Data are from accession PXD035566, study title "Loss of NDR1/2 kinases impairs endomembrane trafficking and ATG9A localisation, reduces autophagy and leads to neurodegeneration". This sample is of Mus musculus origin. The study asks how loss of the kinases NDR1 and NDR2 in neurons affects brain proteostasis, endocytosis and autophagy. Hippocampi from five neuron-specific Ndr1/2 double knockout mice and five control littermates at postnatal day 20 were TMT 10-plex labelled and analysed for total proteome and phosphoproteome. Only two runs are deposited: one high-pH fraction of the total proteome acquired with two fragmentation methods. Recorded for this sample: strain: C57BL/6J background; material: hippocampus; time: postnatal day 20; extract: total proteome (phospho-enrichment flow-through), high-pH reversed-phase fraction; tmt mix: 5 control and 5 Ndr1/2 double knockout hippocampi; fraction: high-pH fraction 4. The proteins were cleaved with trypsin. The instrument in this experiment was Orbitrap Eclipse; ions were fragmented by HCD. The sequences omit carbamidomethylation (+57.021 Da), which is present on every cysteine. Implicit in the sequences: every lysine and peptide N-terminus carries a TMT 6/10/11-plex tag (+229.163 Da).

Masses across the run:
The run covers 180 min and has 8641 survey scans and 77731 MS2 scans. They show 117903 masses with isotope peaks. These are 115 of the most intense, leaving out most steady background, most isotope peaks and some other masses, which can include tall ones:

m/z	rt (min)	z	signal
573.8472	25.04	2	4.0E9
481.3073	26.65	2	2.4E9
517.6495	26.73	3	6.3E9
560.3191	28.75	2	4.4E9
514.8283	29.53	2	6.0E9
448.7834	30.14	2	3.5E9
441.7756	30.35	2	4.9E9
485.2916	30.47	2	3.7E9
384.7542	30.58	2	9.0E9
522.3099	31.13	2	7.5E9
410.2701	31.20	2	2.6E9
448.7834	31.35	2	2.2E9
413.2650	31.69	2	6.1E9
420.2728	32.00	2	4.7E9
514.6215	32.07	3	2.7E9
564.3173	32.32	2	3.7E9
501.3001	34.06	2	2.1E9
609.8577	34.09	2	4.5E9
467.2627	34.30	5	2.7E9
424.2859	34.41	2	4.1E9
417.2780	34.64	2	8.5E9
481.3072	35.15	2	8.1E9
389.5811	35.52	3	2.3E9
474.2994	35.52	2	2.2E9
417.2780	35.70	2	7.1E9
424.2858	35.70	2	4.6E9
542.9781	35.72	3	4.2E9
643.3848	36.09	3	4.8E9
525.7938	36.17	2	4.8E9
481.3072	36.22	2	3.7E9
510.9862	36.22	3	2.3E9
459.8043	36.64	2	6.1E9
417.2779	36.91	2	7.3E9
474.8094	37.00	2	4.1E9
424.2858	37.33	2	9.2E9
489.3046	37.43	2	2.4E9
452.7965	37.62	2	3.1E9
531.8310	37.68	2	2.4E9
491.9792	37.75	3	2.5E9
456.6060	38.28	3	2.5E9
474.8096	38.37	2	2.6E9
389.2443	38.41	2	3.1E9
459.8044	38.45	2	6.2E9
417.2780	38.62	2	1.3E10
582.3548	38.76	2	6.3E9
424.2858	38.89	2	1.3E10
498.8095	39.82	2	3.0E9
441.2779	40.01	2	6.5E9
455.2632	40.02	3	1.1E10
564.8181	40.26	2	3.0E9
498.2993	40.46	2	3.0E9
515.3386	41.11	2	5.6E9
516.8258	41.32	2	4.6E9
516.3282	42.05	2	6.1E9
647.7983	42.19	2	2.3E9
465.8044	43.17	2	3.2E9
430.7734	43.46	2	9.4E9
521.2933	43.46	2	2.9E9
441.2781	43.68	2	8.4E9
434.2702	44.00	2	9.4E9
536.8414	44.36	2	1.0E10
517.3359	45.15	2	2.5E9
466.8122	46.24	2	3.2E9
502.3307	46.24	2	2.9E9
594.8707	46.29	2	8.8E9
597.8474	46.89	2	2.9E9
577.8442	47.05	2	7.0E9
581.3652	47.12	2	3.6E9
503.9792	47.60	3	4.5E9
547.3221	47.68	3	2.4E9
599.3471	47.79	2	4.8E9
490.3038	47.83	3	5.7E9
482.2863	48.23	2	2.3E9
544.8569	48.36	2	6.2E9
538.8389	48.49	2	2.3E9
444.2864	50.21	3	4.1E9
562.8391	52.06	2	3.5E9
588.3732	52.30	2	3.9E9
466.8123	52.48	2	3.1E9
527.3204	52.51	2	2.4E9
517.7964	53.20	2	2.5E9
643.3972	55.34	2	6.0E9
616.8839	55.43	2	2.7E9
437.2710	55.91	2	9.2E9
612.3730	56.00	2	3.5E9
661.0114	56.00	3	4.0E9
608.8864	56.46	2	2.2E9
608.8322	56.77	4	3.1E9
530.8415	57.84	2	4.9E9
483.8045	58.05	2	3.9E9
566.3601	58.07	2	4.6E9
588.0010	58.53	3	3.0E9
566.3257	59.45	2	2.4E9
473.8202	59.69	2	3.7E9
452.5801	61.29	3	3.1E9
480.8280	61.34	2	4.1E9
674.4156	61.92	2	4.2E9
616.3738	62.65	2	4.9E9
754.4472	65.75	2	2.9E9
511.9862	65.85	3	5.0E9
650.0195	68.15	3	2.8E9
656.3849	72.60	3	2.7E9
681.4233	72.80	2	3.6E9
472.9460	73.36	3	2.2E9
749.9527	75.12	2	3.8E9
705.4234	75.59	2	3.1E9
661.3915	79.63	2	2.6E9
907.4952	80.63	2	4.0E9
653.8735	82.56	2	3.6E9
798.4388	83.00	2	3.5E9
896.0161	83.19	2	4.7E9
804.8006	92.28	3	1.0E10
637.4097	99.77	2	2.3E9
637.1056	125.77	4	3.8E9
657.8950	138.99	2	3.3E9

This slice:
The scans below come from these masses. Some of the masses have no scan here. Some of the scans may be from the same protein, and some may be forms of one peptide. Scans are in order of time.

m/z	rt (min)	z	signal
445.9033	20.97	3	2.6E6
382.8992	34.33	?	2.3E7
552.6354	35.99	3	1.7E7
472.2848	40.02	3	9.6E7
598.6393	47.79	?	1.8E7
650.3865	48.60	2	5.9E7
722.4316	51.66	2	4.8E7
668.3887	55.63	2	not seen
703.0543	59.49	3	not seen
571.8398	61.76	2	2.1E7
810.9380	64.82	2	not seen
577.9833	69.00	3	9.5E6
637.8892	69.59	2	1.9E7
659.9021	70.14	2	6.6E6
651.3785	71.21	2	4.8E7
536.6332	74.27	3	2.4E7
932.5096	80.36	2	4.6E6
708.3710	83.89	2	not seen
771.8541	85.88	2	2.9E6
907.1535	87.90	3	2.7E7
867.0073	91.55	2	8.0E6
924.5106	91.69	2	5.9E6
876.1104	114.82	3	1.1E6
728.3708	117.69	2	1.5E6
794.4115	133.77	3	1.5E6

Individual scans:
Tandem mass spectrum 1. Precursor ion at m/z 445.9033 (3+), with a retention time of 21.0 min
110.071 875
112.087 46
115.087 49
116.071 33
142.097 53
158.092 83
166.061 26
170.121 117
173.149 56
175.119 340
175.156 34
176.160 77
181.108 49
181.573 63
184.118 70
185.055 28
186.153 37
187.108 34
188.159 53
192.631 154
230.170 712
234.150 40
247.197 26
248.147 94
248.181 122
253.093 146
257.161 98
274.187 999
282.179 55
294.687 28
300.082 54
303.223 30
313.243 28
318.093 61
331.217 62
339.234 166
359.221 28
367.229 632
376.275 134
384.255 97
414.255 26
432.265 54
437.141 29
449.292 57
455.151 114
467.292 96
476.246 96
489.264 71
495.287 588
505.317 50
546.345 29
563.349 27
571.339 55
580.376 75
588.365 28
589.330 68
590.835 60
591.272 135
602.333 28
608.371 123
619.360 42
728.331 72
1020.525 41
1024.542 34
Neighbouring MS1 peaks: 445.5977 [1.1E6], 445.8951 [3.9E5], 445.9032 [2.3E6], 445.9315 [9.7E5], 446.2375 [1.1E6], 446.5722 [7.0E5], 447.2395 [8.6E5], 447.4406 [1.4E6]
Putative peptide: HQIHDSDVR
Assignment confidence: firm, 99%
Other contenders: none
Protein: Plexin-A1 (Plxna1, P70206)
Assigned peaks:
- immonium H, 110.071
- immonium R-NH3, 112.087
- y1-NH3, 158.092
- y1, 175.119
- b1(2+), 184.118
- intact tag, 230.170
- b2(2+), 248.147
- int HD, 253.093
- y2-NH3, 257.161
- y2, 274.187
- int DSD-H2O, 300.082
- int DSD, 318.093
- a1, 339.234
- b1, 367.229
- int HDSD, 455.151
- a2, 467.292
- y4, 476.246
- b2, 495.287
- a3, 580.376
- y5, 591.272
- b3, 608.371
- y6, 728.331

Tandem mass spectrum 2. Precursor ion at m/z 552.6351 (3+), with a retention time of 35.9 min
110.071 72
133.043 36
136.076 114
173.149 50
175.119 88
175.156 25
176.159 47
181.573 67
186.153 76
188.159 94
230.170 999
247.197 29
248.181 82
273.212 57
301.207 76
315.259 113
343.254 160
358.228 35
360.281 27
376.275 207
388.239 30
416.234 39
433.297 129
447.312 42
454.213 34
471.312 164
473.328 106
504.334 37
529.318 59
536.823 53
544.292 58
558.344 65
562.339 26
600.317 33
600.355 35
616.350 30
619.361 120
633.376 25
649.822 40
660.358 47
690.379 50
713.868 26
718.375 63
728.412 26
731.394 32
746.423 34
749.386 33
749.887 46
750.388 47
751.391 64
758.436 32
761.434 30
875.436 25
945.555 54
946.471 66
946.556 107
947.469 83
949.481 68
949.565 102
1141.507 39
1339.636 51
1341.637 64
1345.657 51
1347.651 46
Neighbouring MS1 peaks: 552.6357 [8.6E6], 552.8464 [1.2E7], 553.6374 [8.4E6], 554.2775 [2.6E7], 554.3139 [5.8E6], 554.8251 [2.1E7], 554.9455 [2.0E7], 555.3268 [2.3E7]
Putative peptide: IQSCYRGEGK
Assignment confidence: firm, 99%
Other contenders: none
Protein: Plexin-A1 (Plxna1, P70206)
Assigned peaks:
- immonium C(cam), 133.043
- immonium Y, 136.076
- intact tag, 230.170
- a1, 315.259
- b1, 343.254
- y1, 376.275
- y5(2+), 388.239
- y2, 433.297
- b2, 471.312
- b3, 558.344
- y3, 562.339
- y4, 619.361
- a4, 690.379
- b4, 718.375
- y5-NH3, 758.436

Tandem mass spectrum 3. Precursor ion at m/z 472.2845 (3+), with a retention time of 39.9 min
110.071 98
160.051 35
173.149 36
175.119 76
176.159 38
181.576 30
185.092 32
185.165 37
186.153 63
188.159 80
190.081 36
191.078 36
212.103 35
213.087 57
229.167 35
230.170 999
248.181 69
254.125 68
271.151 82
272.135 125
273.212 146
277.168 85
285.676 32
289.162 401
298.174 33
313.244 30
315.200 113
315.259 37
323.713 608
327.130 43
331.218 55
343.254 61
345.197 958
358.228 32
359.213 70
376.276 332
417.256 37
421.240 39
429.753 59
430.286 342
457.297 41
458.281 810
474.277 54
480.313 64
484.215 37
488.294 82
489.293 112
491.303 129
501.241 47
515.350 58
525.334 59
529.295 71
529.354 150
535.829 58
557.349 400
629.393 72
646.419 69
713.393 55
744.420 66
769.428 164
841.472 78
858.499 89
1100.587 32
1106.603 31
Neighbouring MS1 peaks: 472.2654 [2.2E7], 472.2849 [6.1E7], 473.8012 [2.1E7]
Putative peptide: DLVPDNRK
Assignment confidence: good, 95%
Other contenders: none
Protein: RNA transcription, translation and transport factor protein (RTRAF, Q9CQE8)
Assigned peaks:
- int PD-CO, 185.092
- int PD, 213.087
- intact tag, 230.170
- int NR, 271.151
- y3-NH3(2+), 315.200
- y3(2+), 323.713
- int PDN, 327.130
- b1, 345.197
- y1, 376.276
- y5-NH3(2+), 421.240
- y5(2+), 429.753
- a2, 430.286
- b2, 458.281
- y2-NH3, 515.350
- a3, 529.354
- y7(2+), 535.829
- b3, 557.349
- y3-NH3, 629.393
- y3, 646.419
- y4-NH3, 744.420
- b5, 769.428
- y5-NH3, 841.472
- y5, 858.499

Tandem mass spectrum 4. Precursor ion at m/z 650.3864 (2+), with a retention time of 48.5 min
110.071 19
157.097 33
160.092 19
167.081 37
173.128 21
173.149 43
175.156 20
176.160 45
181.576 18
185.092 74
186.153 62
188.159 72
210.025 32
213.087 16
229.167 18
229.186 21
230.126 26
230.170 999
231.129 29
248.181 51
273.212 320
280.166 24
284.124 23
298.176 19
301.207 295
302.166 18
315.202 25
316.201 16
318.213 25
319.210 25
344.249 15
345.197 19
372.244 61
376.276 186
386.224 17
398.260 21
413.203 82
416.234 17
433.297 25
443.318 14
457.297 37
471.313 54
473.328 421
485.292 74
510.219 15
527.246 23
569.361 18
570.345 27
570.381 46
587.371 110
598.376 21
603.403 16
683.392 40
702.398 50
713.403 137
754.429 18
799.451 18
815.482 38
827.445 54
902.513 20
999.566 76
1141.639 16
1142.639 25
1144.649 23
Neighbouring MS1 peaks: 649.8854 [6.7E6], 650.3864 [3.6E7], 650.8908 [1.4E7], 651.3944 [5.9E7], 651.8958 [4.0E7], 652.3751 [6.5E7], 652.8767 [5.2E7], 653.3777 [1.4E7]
Putative peptide: APSIDNPK
Assignment confidence: firm, 99%
Other contenders: none
Protein: Plexin-A1 (Plxna1, P70206)
Assigned peaks:
- int PS-CO, 157.097
- int PS-H2O, 167.081
- int PS, 185.092
- intact tag, 230.170
- a1, 273.212
- int PSI-H2O, 280.166
- int PSI, 298.176
- b1, 301.207
- y1, 376.276
- b2, 398.260
- int PSID, 413.203
- a3, 457.297
- y2, 473.328
- b3, 485.292
- int PSIDN, 527.246
- y3-H2O, 569.361
- y3-NH3, 570.345
- a4, 570.381
- y3, 587.371
- b4, 598.376
- y4, 702.398
- b5, 713.403
- a6, 799.451
- y5, 815.482
- b6, 827.445
- y6, 902.513
- y7, 999.566

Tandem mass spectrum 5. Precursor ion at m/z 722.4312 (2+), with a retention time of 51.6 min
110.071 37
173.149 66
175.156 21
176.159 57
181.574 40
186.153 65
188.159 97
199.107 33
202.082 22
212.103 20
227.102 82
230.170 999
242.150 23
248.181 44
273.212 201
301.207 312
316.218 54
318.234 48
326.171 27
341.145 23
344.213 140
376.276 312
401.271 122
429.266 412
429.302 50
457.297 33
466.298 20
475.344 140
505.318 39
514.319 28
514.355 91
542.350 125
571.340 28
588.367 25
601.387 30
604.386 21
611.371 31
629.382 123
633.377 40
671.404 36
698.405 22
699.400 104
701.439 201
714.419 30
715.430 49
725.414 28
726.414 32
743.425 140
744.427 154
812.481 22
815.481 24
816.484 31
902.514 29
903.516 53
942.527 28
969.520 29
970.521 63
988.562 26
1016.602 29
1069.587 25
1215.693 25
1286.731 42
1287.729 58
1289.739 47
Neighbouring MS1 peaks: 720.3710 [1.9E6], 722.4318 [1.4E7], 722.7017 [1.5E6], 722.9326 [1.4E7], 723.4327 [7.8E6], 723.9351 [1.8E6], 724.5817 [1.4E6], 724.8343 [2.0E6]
Putative peptide: AQLSNPEVK
Assignment confidence: firm, 99%
Other contenders: none
Protein: Plexin-A1 (Plxna1, P70206)
Assigned peaks:
- int PE-CO, 199.107
- int SN, 202.082
- int NP, 212.103
- int PE, 227.102
- intact tag, 230.170
- int QL, 242.150
- a1, 273.212
- b1, 301.207
- int PEV, 326.171
- int NPE, 341.145
- y1, 376.276
- a2, 401.271
- b2, 429.266
- y2, 475.344
- a3, 514.355
- b3, 542.350
- a4, 601.387
- y3, 604.386
- b4-H2O, 611.371
- b4, 629.382
- y4, 701.439
- a5, 715.430
- b5-H2O, 725.414
- b5, 743.425
- y5, 815.481
- y6, 902.514
- b7, 969.520
Looks chimeric with: NIGGQIQEK (2+), giving b2 457.297, y2 505.318, b3 514.319, b4 571.340, y3 633.377, b5 699.400, b6 812.481, y7 988.562, b8 1069.587

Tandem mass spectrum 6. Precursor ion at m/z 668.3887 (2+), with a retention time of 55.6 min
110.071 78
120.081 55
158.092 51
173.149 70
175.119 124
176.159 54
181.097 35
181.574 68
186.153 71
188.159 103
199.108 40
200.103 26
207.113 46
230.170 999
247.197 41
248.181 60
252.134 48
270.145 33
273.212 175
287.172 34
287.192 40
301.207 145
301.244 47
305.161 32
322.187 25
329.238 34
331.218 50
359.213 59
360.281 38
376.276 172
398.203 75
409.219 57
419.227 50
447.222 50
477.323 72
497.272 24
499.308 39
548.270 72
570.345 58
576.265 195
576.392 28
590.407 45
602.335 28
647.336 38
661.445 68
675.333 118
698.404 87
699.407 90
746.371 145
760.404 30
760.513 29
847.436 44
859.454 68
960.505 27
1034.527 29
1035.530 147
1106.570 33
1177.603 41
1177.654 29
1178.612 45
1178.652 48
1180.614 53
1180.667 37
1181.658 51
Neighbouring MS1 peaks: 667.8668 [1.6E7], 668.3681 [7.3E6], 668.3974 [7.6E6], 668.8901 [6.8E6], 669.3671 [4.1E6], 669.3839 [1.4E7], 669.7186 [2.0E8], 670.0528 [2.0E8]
Putative peptide: GCEVALTK
Assignment confidence: firm, 99%
Other contenders: none
Protein: MKIAA0743 protein (mKIAA0743, Q6ZQ56)
Assigned peaks:
- intact tag, 230.170
- b1, 287.192
- y1, 376.276
- a2, 419.227
- b2, 447.222
- y2, 477.323
- a3, 548.270
- b3, 576.265
- y3, 590.407
- a4, 647.336
- y4, 661.445
- b4, 675.333
- b5, 746.371
- y5, 760.513
- b6, 859.454
- b7, 960.505
Looks chimeric with: APTAQVESFR (2+), giving y1 175.119, y2 322.187, y3 409.219, b3 499.308, b4 570.345, b5 698.404, y9 1034.527

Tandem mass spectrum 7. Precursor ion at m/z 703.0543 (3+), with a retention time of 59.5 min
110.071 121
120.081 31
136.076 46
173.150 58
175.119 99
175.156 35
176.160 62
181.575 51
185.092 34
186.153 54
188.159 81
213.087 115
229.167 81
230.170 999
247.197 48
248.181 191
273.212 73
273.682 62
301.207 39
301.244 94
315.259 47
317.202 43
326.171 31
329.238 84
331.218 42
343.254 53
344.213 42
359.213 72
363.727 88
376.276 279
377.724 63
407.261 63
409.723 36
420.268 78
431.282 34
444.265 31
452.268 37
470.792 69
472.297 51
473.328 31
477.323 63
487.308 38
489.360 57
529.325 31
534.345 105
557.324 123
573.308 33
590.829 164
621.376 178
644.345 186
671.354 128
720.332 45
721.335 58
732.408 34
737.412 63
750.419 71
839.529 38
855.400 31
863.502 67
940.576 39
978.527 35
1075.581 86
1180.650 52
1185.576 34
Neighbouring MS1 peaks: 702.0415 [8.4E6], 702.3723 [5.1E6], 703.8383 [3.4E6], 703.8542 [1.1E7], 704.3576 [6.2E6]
Putative peptide: SRTPM(ox)ITPDLESGTK
Assignment confidence: firm, 99%
Other contenders: none
Protein: Plexin-A1 (Plxna1, P70206)
Assigned peaks:
- intact tag, 230.170
- b1, 317.202
- int PDL, 326.171
- y1, 376.276
- b5(2+), 409.723
- y2, 477.323
- y3, 534.345
- b3-NH3, 557.324
- y4, 621.376
- y5-H2O, 732.408
- y5, 750.419
- y6, 863.502
- y7, 978.527
- y8, 1075.581
- b9-CH4SO, 1180.650

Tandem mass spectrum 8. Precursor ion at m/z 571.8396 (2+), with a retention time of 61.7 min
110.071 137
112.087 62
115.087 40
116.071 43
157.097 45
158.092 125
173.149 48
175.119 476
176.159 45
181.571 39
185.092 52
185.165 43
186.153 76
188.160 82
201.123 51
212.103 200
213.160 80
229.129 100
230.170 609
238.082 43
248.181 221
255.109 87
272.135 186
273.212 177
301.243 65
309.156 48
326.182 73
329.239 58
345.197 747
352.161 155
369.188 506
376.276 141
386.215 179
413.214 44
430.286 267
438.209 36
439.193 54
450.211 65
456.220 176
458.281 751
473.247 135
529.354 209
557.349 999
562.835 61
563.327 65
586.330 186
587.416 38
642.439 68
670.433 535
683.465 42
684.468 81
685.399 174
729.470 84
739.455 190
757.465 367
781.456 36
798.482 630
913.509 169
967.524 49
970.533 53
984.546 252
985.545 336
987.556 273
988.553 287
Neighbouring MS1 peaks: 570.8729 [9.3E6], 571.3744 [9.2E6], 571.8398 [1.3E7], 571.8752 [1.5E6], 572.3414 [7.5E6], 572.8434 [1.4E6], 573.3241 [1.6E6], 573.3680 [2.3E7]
Putative peptide: DLVLSPNR
Assignment confidence: firm, 99%
Other contenders: none
Protein: Plexin-A1 (Plxna1, P70206)
Assigned peaks:
- immonium R-NH3, 112.087
- int SP-CO, 157.097
- y1-NH3, 158.092
- y1, 175.119
- int SP, 185.092
- int LV-CO, 185.165
- int LS, 201.123
- int PN, 212.103
- int LV, 213.160
- intact tag, 230.170
- y2-NH3, 272.135
- b1, 345.197
- y3-NH3, 369.188
- y3, 386.215
- a2, 430.286
- y4-NH3, 456.220
- b2, 458.281
- y4, 473.247
- a3, 529.354
- b3, 557.349
- p-H2O(2+), 562.835
- p-NH3(2+), 563.327
- y5, 586.330
- a4, 642.439
- b4, 670.433
- y6, 685.399
- a5, 729.470
- b5-H2O, 739.455
- b5, 757.465
- y7-NH3, 781.456
- y7, 798.482

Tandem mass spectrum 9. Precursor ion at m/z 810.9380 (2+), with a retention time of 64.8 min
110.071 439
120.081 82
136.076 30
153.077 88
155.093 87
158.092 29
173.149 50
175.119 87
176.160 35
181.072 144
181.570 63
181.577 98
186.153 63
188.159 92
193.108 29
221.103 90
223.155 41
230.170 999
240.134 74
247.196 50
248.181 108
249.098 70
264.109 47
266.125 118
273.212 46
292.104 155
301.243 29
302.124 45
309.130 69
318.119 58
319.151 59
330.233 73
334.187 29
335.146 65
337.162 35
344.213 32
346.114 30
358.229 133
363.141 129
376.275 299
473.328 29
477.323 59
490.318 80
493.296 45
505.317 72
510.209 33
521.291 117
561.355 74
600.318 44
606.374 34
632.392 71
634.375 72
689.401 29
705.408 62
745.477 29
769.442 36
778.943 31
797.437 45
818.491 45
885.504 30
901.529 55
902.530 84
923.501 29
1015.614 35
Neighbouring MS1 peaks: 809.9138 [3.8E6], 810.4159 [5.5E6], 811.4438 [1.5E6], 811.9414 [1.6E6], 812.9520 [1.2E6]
Putative peptide: QYLYAM(ox)TEK
Assignment confidence: firm, 99%
Other contenders: none
Protein: Plexin-A1 (Plxna1, P70206)
Assigned peaks:
- immonium Y, 136.076
- intact tag, 230.170
- a1, 330.233
- b1, 358.229
- y1, 376.275
- a2, 493.296
- y2, 505.317
- b2, 521.291
- b3, 634.375
- y4-CH4SO, 689.401
- a4, 769.442
- p-CH4SO(2+), 778.943
- b4, 797.437
- y6-CH4SO, 923.501

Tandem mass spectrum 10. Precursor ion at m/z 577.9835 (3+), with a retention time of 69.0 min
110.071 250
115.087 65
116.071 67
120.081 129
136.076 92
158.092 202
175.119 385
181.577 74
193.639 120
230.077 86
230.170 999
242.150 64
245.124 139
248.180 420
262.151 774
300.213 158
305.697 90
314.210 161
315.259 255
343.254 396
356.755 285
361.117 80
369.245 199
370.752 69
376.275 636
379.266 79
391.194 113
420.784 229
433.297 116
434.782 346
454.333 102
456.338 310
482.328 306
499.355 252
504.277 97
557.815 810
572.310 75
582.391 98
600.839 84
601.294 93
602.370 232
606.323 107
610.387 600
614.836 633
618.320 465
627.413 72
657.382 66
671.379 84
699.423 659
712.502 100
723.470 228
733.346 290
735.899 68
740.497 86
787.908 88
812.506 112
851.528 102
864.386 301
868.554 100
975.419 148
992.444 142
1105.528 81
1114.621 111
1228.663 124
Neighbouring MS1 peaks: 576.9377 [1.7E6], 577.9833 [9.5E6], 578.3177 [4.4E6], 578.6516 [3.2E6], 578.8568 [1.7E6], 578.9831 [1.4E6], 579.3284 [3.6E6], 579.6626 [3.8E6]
Putative peptide: RLQLQMDNLESR
Assignment confidence: firm, 99%
Other contenders: none
Protein: Plexin-A1 (Plxna1, P70206) (or a close relative)
Assigned peaks:
- y1-NH3, 158.092
- y1, 175.119
- b1(2+), 193.639
- int DN, 230.077
- intact tag, 230.170
- int LQ, 242.150
- y2-NH3, 245.124
- y2, 262.151
- b3-NH3(2+), 305.697
- b3(2+), 314.210
- int MDN, 361.117
- b4(2+), 370.752
- y3, 391.194
- b5(2+), 434.782
- b2-NH3, 482.328
- b2, 499.355
- y4, 504.277
- b7(2+), 557.815
- p-NH3(3+), 572.310
- y5-NH3, 601.294
- b8-NH3(2+), 606.323
- b3-NH3, 610.387
- b8(2+), 614.836
- y5, 618.320
- b3, 627.413
- b9(2+), 671.379
- a4, 712.502
- b4-NH3, 723.470
- y6, 733.346
- b10(2+), 735.899
- b4, 740.497
- b5-NH3, 851.528
- y7, 864.386
- b5, 868.554
- y8-NH3, 975.419
- y8, 992.444
- y9, 1105.528
- b7, 1114.621
- b8, 1228.663

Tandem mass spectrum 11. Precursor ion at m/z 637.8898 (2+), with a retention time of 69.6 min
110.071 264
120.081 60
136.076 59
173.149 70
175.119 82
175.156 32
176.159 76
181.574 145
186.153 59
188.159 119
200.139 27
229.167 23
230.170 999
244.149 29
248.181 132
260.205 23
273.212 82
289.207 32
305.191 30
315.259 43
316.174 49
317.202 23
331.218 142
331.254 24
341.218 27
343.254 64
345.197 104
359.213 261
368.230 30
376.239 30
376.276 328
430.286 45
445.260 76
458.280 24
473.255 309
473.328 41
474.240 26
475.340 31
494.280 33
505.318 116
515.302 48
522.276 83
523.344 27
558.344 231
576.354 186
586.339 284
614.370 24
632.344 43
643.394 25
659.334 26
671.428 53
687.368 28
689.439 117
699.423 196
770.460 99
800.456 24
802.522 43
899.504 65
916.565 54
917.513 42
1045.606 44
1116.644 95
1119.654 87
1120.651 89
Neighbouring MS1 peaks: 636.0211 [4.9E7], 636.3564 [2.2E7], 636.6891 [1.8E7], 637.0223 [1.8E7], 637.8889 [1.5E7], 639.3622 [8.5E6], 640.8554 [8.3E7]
Putative peptide: ENLLAEK
Assignment confidence: firm, 99%
Other contenders: none
Protein: Dolichyl-diphosphooligosaccharide--protein glycosyltransferase subunit TUSC3 (Tusc3, Q8BTV1)
Assigned peaks:
- intact tag, 230.170
- a1, 331.218
- int NLL, 341.218
- b1, 359.213
- y1, 376.276
- a2, 445.260
- b2, 473.255
- y2, 505.318
- a3, 558.344
- y3, 576.354
- b3, 586.339
- y4-H2O, 671.428
- y4, 689.439
- b4, 699.423
- b5, 770.460
- y5, 802.522
- b6, 899.504
- y6, 916.565

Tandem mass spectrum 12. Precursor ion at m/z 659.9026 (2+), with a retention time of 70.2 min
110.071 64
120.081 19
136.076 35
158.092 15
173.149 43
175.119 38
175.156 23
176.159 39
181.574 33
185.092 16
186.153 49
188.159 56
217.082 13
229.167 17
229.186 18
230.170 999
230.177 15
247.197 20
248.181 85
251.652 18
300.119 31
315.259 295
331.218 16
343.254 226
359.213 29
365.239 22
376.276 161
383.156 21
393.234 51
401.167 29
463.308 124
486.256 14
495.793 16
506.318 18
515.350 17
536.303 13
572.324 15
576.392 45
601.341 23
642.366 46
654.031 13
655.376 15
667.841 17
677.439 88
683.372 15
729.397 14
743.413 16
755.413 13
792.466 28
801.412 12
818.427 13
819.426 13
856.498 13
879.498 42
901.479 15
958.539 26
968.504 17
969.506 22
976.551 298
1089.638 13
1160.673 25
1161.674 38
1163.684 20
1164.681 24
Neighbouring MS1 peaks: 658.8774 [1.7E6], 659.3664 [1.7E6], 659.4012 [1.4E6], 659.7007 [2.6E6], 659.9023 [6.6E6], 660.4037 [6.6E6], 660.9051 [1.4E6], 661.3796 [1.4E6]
Putative peptide: IPSDTLSK
Assignment confidence: firm, 99%
Other contenders: none
Protein: Plexin-A1 (Plxna1, P70206)
Assigned peaks:
- intact tag, 230.170
- int PSD, 300.119
- a1, 315.259
- b1, 343.254
- y1, 376.276
- int PSDT, 401.167
- y2, 463.308
- y3, 576.392
- b4, 642.366
- y4, 677.439
- b5, 743.413
- y5, 792.466
- b6, 856.498
- y6, 879.498
- y7-H2O, 958.539
- y7, 976.551

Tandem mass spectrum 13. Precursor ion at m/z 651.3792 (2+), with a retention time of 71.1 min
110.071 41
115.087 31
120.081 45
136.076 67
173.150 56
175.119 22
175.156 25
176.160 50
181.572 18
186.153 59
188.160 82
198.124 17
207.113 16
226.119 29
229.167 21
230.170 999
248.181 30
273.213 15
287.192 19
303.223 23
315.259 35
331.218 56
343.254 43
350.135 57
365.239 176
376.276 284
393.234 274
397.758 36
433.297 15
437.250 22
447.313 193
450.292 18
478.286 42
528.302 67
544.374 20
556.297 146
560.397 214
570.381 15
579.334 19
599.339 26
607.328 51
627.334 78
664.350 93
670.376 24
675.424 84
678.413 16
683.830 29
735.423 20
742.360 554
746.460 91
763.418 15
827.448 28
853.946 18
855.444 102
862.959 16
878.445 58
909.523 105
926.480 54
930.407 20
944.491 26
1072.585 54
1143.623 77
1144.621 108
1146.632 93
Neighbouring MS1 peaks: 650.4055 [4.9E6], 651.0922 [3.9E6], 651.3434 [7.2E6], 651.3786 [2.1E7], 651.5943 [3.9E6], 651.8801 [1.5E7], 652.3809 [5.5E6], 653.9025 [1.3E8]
Putative peptide: YYADIAK
Assignment confidence: firm, 99%
Other contenders: none
Protein: Plexin-A1 (Plxna1, P70206) (or a close relative)
Assigned peaks:
- immonium Y, 136.076
- intact tag, 230.170
- int YAD, 350.135
- a1, 365.239
- y1, 376.276
- b1, 393.234
- y2, 447.313
- a2, 528.302
- b2, 556.297
- y3, 560.397
- a3, 599.339
- b3, 627.334
- y4, 675.424
- b4, 742.360
- y5, 746.460
- a5, 827.448
- b5, 855.444
- y6, 909.523
- b6, 926.480

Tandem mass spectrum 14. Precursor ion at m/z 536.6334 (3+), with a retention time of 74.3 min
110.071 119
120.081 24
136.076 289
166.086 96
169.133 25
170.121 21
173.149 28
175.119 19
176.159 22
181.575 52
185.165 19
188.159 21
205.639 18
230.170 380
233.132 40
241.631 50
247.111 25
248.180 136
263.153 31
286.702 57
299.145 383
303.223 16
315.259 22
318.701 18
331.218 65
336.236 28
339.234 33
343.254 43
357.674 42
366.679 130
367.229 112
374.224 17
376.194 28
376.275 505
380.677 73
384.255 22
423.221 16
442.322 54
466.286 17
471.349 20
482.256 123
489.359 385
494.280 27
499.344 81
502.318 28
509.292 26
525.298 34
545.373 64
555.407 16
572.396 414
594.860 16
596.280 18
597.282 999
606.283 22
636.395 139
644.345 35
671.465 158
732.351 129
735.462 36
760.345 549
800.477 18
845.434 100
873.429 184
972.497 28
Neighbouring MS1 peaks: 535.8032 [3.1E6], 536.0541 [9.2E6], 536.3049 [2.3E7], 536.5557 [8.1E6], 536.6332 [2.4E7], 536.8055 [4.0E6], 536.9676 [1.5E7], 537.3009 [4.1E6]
Putative peptide: HDDYLVM(ox)LK
Assignment confidence: firm, 99%
Other contenders: none
Protein: RNA transcription, translation and transport factor protein (RTRAF, Q9CQE8)
Assigned peaks:
- immonium H, 110.071
- immonium Y, 136.076
- intact tag, 230.170
- b2(2+), 241.631
- int VM(ox), 247.111
- y3-CH4SO(2+), 286.702
- b3(2+), 299.145
- y3(2+), 318.701
- a1, 339.234
- b1, 367.229
- y1, 376.275
- b4(2+), 380.677
- y2-H2O, 471.349
- b2, 482.256
- y2, 489.359
- y3-CH4SO, 572.396
- b3, 597.282
- y3, 636.395
- y4-CH4SO, 671.465
- a4, 732.351
- y4, 735.462
- b4, 760.345
- a5, 845.434
- b5, 873.429
- b6, 972.497

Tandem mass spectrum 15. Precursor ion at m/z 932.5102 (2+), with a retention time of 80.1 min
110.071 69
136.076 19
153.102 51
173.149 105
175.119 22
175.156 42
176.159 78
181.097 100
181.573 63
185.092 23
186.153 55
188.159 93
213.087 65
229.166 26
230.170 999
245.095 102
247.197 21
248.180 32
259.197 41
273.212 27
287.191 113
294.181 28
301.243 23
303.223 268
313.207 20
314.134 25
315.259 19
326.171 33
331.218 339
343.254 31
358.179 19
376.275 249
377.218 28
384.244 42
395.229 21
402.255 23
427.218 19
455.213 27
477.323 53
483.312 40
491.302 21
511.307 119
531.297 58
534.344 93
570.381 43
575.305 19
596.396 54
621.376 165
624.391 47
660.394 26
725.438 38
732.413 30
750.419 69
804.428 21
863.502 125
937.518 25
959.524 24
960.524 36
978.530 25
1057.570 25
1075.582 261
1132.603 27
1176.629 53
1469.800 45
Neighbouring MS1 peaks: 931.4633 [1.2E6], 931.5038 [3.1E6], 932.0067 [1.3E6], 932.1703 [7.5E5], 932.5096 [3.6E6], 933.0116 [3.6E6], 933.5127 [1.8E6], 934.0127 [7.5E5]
Against scan 7, the neutral mass is about 243.14 Da lighter. Recurring here: that scan's y1, y2, y3, y4, y5, y6, y7 and y8.
Putative peptide: TPM(ox)ITPDLESGTK
Assignment confidence: firm, 99%
Other contenders: none
Protein: Plexin-A1 (Plxna1, P70206)
Assigned peaks:
- intact tag, 230.170
- a1, 303.223
- int TPD, 314.134
- int PDL, 326.171
- b1, 331.218
- int PM(ox)I, 358.179
- y1, 376.275
- int ITPD, 427.218
- int PDLE, 455.213
- y2, 477.323
- b3-CH4SO, 511.307
- y3, 534.344
- b3, 575.305
- y4, 621.376
- b4-CH4SO, 624.391
- b5-CH4SO, 725.438
- y5-H2O, 732.413
- y5, 750.419
- y6, 863.502
- b7-CH4SO, 937.518
- y7-H2O, 960.524
- y7, 978.530
- y8-H2O, 1057.570
- y8, 1075.582
- y9, 1176.629
- y12-CH4SO, 1469.800

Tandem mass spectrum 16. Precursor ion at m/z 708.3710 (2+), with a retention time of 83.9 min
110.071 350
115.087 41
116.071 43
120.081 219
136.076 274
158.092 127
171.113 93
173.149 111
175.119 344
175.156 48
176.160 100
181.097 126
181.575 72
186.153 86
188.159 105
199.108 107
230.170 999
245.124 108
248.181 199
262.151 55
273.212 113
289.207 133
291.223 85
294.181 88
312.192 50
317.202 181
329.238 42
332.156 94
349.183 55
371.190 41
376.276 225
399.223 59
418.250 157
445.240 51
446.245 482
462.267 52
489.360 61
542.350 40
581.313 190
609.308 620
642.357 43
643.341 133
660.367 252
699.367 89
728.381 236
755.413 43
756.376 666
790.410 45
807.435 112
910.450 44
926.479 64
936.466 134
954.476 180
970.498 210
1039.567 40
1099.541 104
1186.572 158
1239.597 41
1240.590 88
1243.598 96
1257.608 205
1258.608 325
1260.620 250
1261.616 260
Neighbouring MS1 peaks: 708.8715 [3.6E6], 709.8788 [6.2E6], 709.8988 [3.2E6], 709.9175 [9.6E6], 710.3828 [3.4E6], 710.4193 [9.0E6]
Putative peptide: SEYFPTLSSR
Assignment confidence: firm, 99%
Other contenders: none
Protein: Plexin-A1 (Plxna1, P70206) (or a close relative)
Assigned peaks:
- immonium F, 120.081
- immonium Y, 136.076
- y1-NH3, 158.092
- int PT-CO, 171.113
- y1, 175.119
- int PT-H2O, 181.097
- int PT, 199.108
- intact tag, 230.170
- y2-NH3, 245.124
- y2, 262.151
- a1, 289.207
- int PTL-H2O, 294.181
- int PTL, 312.192
- b1, 317.202
- y3-NH3, 332.156
- y3, 349.183
- int PTLS, 399.223
- a2, 418.250
- y4-NH3, 445.240
- b2, 446.245
- y4, 462.267
- a3, 581.313
- b3, 609.308
- y6-H2O, 642.357
- y6-NH3, 643.341
- y6, 660.367
- p-H2O(2+), 699.367
- a4, 728.381
- b4, 756.376
- y7-NH3, 790.410
- y7, 807.435
- a6, 926.479
- b6-H2O, 936.466
- b6, 954.476
- y8, 970.498
- y9, 1099.541

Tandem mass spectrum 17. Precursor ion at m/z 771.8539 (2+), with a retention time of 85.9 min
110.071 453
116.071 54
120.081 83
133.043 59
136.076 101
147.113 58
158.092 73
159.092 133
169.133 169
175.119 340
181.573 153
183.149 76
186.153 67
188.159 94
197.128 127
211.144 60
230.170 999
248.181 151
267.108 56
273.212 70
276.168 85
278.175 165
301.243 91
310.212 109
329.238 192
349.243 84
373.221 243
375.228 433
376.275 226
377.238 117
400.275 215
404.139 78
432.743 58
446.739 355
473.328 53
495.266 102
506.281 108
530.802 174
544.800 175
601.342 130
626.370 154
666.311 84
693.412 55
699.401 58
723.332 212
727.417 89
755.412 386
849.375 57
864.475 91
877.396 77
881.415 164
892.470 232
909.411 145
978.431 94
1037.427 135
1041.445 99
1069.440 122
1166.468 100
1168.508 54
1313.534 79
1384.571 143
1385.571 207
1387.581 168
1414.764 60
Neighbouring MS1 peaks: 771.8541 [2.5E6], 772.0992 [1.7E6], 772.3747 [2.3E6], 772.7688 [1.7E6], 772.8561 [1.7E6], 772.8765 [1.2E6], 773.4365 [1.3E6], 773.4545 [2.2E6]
Putative peptide: FECGWCVAER
Assignment confidence: firm, 99%
Other contenders: none
Protein: Plexin-A1 (Plxna1, P70206)
Assigned peaks:
- immonium F, 120.081
- immonium C(cam), 133.043
- y1-NH3, 158.092
- immonium W, 159.092
- y1, 175.119
- intact tag, 230.170
- a1, 349.243
- b1, 377.238
- b2, 506.281
- b3, 666.311
- b4, 723.332
- y7, 877.396
- a5, 881.415
- b5, 909.411
- y8, 1037.427
- a6, 1041.445
- b6, 1069.440
- y9, 1166.468
- b7, 1168.508

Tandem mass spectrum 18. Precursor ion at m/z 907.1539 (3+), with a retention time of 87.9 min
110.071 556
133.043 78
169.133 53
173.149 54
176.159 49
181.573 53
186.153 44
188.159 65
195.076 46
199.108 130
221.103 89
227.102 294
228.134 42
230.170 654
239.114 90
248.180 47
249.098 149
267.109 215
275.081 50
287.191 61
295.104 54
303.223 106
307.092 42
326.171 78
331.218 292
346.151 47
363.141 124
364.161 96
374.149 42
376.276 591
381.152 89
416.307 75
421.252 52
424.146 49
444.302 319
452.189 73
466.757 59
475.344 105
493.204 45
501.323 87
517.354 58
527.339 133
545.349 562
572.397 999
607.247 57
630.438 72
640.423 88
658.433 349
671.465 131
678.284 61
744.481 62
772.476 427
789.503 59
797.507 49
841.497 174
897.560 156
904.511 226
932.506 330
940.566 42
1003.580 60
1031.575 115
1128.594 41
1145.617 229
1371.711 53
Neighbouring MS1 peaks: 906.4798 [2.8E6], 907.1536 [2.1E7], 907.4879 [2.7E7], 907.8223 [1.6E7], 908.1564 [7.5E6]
Putative peptide: TLTLNCVNPEHENAPEVPVK
Assignment confidence: firm, 99%
Other contenders: none
Protein: Plexin-A1 (Plxna1, P70206)
Assigned peaks:
- immonium H, 110.071
- immonium C(cam), 133.043
- int PE-CO, 199.108
- int PE, 227.102
- int LN, 228.134
- intact tag, 230.170
- int EH-CO, 239.114
- int EH-H2O, 249.098
- int EH, 267.109
- int NC, 275.081
- a1, 303.223
- int PEV, 326.171
- b1, 331.218
- int PEH-H2O, 346.151
- int HEN-H2O, 363.141
- int PEH, 364.161
- int NCV, 374.149
- y1, 376.276
- int HEN, 381.152
- a2, 416.307
- b2, 444.302
- int HENA, 452.189
- y2, 475.344
- int PEHE, 493.204
- a3, 517.354
- b3-H2O, 527.339
- b3, 545.349
- y3, 572.397
- int PEHEN, 607.247
- a4, 630.438
- b4-H2O, 640.423
- b4, 658.433
- y4, 671.465
- int PEHENA, 678.284
- a5, 744.481
- b5, 772.476
- y6, 897.560
- a6, 904.511
- b6, 932.506
- a7, 1003.580
- b7, 1031.575
- b8-NH3, 1128.594
- b8, 1145.617
- b10, 1371.711

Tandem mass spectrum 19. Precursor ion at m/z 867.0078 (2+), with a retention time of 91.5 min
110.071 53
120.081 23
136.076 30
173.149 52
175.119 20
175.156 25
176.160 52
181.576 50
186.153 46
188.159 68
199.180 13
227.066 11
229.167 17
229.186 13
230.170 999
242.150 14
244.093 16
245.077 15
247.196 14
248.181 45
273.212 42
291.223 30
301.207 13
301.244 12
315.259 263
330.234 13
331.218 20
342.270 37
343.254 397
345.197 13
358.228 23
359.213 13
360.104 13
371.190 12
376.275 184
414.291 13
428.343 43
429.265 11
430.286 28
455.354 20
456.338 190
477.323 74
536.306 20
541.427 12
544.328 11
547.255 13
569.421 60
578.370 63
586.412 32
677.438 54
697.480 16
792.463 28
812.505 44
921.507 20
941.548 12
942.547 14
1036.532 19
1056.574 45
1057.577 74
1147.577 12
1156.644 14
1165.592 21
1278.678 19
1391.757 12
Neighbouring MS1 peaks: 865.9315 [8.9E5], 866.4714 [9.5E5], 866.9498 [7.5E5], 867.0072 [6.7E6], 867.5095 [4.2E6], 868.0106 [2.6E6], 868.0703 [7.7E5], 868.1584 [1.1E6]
Putative peptide: IILQDEDVTTK
Assignment confidence: firm, 99%
Other contenders: none
Protein: Plexin-A1 (Plxna1, P70206)
Assigned peaks:
- int DE-H2O, 227.066
- intact tag, 230.170
- int LQ, 242.150
- int QD, 244.093
- int DE, 245.077
- a1, 315.259
- b1, 343.254
- int DED, 360.104
- y1, 376.275
- a2, 428.343
- b2, 456.338
- y2, 477.323
- a3, 541.427
- b3, 569.421
- y3, 578.370
- y4, 677.438
- b4, 697.480
- y5, 792.463
- b5, 812.505
- y6, 921.507
- b6, 941.548
- b6 M+1, 942.547
- y7, 1036.532
- b7, 1056.574

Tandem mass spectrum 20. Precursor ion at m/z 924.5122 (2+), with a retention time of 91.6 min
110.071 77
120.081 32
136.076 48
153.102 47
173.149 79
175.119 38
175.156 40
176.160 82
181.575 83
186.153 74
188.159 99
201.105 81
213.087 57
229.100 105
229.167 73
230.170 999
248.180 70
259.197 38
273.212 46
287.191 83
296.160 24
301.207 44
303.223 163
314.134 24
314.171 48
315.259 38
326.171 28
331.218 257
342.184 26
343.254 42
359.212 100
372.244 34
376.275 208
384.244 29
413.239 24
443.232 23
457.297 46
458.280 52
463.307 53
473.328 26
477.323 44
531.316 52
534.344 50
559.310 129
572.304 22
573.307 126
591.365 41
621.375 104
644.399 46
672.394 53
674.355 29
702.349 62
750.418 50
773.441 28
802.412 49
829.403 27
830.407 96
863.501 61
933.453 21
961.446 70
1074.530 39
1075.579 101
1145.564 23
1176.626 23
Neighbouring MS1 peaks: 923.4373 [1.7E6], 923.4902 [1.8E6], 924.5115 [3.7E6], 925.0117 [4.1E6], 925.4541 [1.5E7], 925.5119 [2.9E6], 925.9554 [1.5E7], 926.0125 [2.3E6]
Compared with scan 15, the neutral mass is about 16.00 Da lighter. Recurring here: that scan's y1, y2, y3, y4, y5, y6, y8 and y9. Shifted by that mass: that scan's b3 to 559.310.
Putative peptide: TPMITPDLESGTK
Assignment confidence: firm, 99%
Other contenders: none
Protein: Plexin-A1 (Plxna1, P70206)
Assigned peaks:
- intact tag, 230.170
- a1, 303.223
- int TPD, 314.134
- int PDL, 326.171
- b1, 331.218
- int PMI, 342.184
- y1, 376.275
- int PMIT, 443.232
- y2, 477.323
- a3, 531.316
- y3, 534.344
- b3, 559.310
- y4, 621.375
- a4, 644.399
- b4, 672.394
- y5, 750.418
- b5, 773.441
- y6, 863.501
- y8, 1075.579
- y9, 1176.626

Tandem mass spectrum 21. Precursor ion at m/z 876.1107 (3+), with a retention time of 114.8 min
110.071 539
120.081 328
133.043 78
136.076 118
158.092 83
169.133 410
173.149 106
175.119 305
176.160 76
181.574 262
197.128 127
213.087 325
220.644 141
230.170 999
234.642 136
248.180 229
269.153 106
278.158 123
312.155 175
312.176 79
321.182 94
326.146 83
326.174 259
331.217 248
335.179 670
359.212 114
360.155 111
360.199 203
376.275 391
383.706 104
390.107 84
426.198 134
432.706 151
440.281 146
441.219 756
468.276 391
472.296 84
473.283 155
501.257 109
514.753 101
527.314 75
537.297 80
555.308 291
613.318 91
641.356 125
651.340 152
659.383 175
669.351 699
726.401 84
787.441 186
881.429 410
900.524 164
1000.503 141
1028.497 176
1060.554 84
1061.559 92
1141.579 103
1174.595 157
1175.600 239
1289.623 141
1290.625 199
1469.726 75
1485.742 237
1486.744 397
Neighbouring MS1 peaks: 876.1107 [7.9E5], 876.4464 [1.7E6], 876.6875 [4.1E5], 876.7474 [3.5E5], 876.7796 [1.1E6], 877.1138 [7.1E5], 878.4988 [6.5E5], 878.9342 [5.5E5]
Putative peptide: THSNPDFLPVDNCLQSVLGQR
Assignment confidence: firm, 99%
Other contenders: none
Protein: Striatin-interacting protein 1 (Strip1, Q8C079)
Assigned peaks:
- immonium H, 110.071
- immonium F, 120.081
- immonium C(cam), 133.043
- y1-NH3, 158.092
- int PV-CO, 169.133
- y1, 175.119
- int PV, 197.128
- int PD, 213.087
- intact tag, 230.170
- b2(2+), 234.642
- b3-H2O(2+), 269.153
- b3(2+), 278.158
- int PVD, 312.155
- b4-H2O(2+), 326.174
- b1, 331.217
- b4(2+), 335.179
- int PDF, 360.155
- y3, 360.199
- b5(2+), 383.706
- int DNC, 390.107
- int PVDN, 426.198
- b6-NH3(2+), 432.706
- a2, 440.281
- b6(2+), 441.219
- b2, 468.276
- y4, 473.283
- b7(2+), 514.753
- a3, 527.314
- b3-H2O, 537.297
- b3, 555.308
- a4, 641.356
- b4-H2O, 651.340
- y6, 659.383
- b4, 669.351
- y7, 787.441
- b6, 881.429
- y8, 900.524
- a7, 1000.503
- b7, 1028.497
- y9, 1060.554
- y9 M+1, 1061.559
- b8, 1141.579
- y10, 1174.595
- y11, 1289.623
- y11 M+1, 1290.625
- y13, 1485.742
- y13 M+1, 1486.744

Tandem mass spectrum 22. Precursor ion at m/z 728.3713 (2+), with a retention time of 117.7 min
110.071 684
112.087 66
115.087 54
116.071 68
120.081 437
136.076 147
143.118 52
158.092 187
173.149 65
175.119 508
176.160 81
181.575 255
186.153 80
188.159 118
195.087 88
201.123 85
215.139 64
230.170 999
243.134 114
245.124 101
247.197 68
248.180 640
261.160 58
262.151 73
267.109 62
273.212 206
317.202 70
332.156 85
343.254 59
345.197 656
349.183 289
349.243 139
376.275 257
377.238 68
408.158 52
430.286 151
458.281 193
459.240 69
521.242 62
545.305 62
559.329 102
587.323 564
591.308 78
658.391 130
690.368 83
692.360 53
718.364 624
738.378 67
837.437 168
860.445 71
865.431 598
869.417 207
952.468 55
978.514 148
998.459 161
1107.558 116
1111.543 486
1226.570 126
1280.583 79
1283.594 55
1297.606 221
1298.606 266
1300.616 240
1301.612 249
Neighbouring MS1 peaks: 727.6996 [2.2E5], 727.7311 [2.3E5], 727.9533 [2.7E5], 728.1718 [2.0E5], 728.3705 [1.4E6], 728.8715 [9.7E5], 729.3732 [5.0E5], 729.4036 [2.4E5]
Putative peptide: DIEMFLESSR
Assignment confidence: firm, 99%
Other contenders: none
Protein: Striatin-interacting protein 1 (Strip1, Q8C079)
Assigned peaks:
- immonium R-NH3, 112.087
- immonium F, 120.081
- y1-NH3, 158.092
- y1, 175.119
- int IE-CO, 215.139
- intact tag, 230.170
- int IE, 243.134
- y2-NH3, 245.124
- int FL, 261.160
- y2, 262.151
- a1, 317.202
- y3-NH3, 332.156
- b1, 345.197
- y3, 349.183
- int EMF, 408.158
- a2, 430.286
- b2, 458.281
- int IEMF, 521.242
- a3, 559.329
- b3, 587.323
- y5, 591.308
- a4, 690.368
- b4, 718.364
- y6, 738.378
- a5, 837.437
- b5, 865.431
- y7, 869.417
- b6, 978.514
- y8, 998.459
- b7, 1107.558
- y9, 1111.543

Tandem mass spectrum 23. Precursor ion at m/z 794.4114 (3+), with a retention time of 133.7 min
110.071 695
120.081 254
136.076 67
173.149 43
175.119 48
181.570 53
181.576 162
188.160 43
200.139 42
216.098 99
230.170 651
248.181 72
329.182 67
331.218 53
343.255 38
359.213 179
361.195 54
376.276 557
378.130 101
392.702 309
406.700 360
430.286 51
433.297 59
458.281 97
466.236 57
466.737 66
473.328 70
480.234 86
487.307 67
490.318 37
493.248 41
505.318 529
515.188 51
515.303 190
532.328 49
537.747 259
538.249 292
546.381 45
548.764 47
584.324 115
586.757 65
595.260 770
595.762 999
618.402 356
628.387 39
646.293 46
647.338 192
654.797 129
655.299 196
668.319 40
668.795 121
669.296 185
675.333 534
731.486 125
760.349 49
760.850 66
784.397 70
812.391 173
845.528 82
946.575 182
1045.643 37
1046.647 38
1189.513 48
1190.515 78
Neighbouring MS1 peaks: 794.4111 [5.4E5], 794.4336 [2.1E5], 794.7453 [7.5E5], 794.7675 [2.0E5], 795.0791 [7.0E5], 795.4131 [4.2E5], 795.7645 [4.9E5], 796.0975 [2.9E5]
Putative peptide: EVGCHFDDFVTNLIEK
Assignment confidence: firm, 99%
Other contenders: none
Protein: Sterol O-acyltransferase 1 (Soat1, Q61263)
Assigned peaks:
- immonium H, 110.071
- immonium F, 120.081
- int TN, 216.098
- intact tag, 230.170
- int TNL, 329.182
- a1, 331.218
- b1, 359.213
- y1, 376.276
- int FDD, 378.130
- b5(2+), 406.700
- a2, 430.286
- b2, 458.281
- b6(2+), 480.234
- a3, 487.307
- y2, 505.318
- int HFDD, 515.188
- b3, 515.303
- b7(2+), 537.747
- b7(2+) M+1, 538.249
- b8(2+), 595.260
- b8(2+) M+1, 595.762
- y3, 618.402
- a4, 647.338
- b9(2+), 668.795
- b9(2+) M+1, 669.296
- b4, 675.333
- y4, 731.486
- a5, 784.397
- b5, 812.391
- y5, 845.528
- y6, 946.575
- y7, 1045.643
- y7 M+1, 1046.647
- b8, 1189.513

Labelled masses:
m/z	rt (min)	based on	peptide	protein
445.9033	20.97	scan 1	HQIHDSDVR	Plxna1
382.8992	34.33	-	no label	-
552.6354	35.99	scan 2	IQSCYRGEGK	Plxna1
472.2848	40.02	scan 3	DLVPDNRK	RTRAF
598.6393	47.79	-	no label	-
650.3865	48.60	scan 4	APSIDNPK	Plxna1
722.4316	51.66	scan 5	AQLSNPEVK	Plxna1
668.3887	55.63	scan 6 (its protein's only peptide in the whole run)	GCEVALTK	MKIAA0743 protein (Q6ZQ56) (rests on one peptide)
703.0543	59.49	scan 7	SRTPM(ox)ITPDLESGTK	Plxna1
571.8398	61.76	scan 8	DLVLSPNR	Plxna1
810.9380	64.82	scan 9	QYLYAM(ox)TEK	Plxna1
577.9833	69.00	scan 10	RLQLQMDNLESR	Plxna1 (or a close relative)
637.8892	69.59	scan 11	ENLLAEK	Tusc3
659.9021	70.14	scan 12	IPSDTLSK	Plxna1
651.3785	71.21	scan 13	YYADIAK	Plxna1 (or a close relative)
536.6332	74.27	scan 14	HDDYLVM(ox)LK	RTRAF
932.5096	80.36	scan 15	TPM(ox)ITPDLESGTK	Plxna1
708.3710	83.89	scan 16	SEYFPTLSSR	Plxna1 (or a close relative)
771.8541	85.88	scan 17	FECGWCVAER	Plxna1
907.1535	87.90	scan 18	TLTLNCVNPEHENAPEVPVK	Plxna1
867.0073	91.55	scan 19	IILQDEDVTTK	Plxna1
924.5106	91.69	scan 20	TPMITPDLESGTK	Plxna1
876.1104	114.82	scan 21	THSNPDFLPVDNCLQSVLGQR	Strip1
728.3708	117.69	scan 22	DIEMFLESSR	Strip1
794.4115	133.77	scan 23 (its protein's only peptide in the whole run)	EVGCHFDDFVTNLIEK	Soat1 (rests on one peptide)

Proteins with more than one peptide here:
- Scans 1, 2, 4, 5, 7, 8, 9, 10, 12, 13, 15, 16, 17, 18, 19 and 20: 15 peptides of Plexin-A1 (Plxna1, P70206). These scans cover residues 193-202, 229-236, 371-380, 487-503, 824-833, 1031-1039, 1104-1111, 1278-1289, 1500-1519, 1564-1574, 1636-1650, 1727-1735 and 1814-1820 of its 1894 residues. 3 of the peptides could also come from a close relative.
- Scans 3 and 14: 2 peptides of RNA transcription, translation and transport factor protein (RTRAF, Q9CQE8). These scans cover residues 101-108 and 146-154 of its 244 residues.
- Scans 21 and 22: 2 peptides of Striatin-interacting protein 1 (Strip1, Q8C079). These scans cover residues 432-441 and 786-806 of its 837 residues.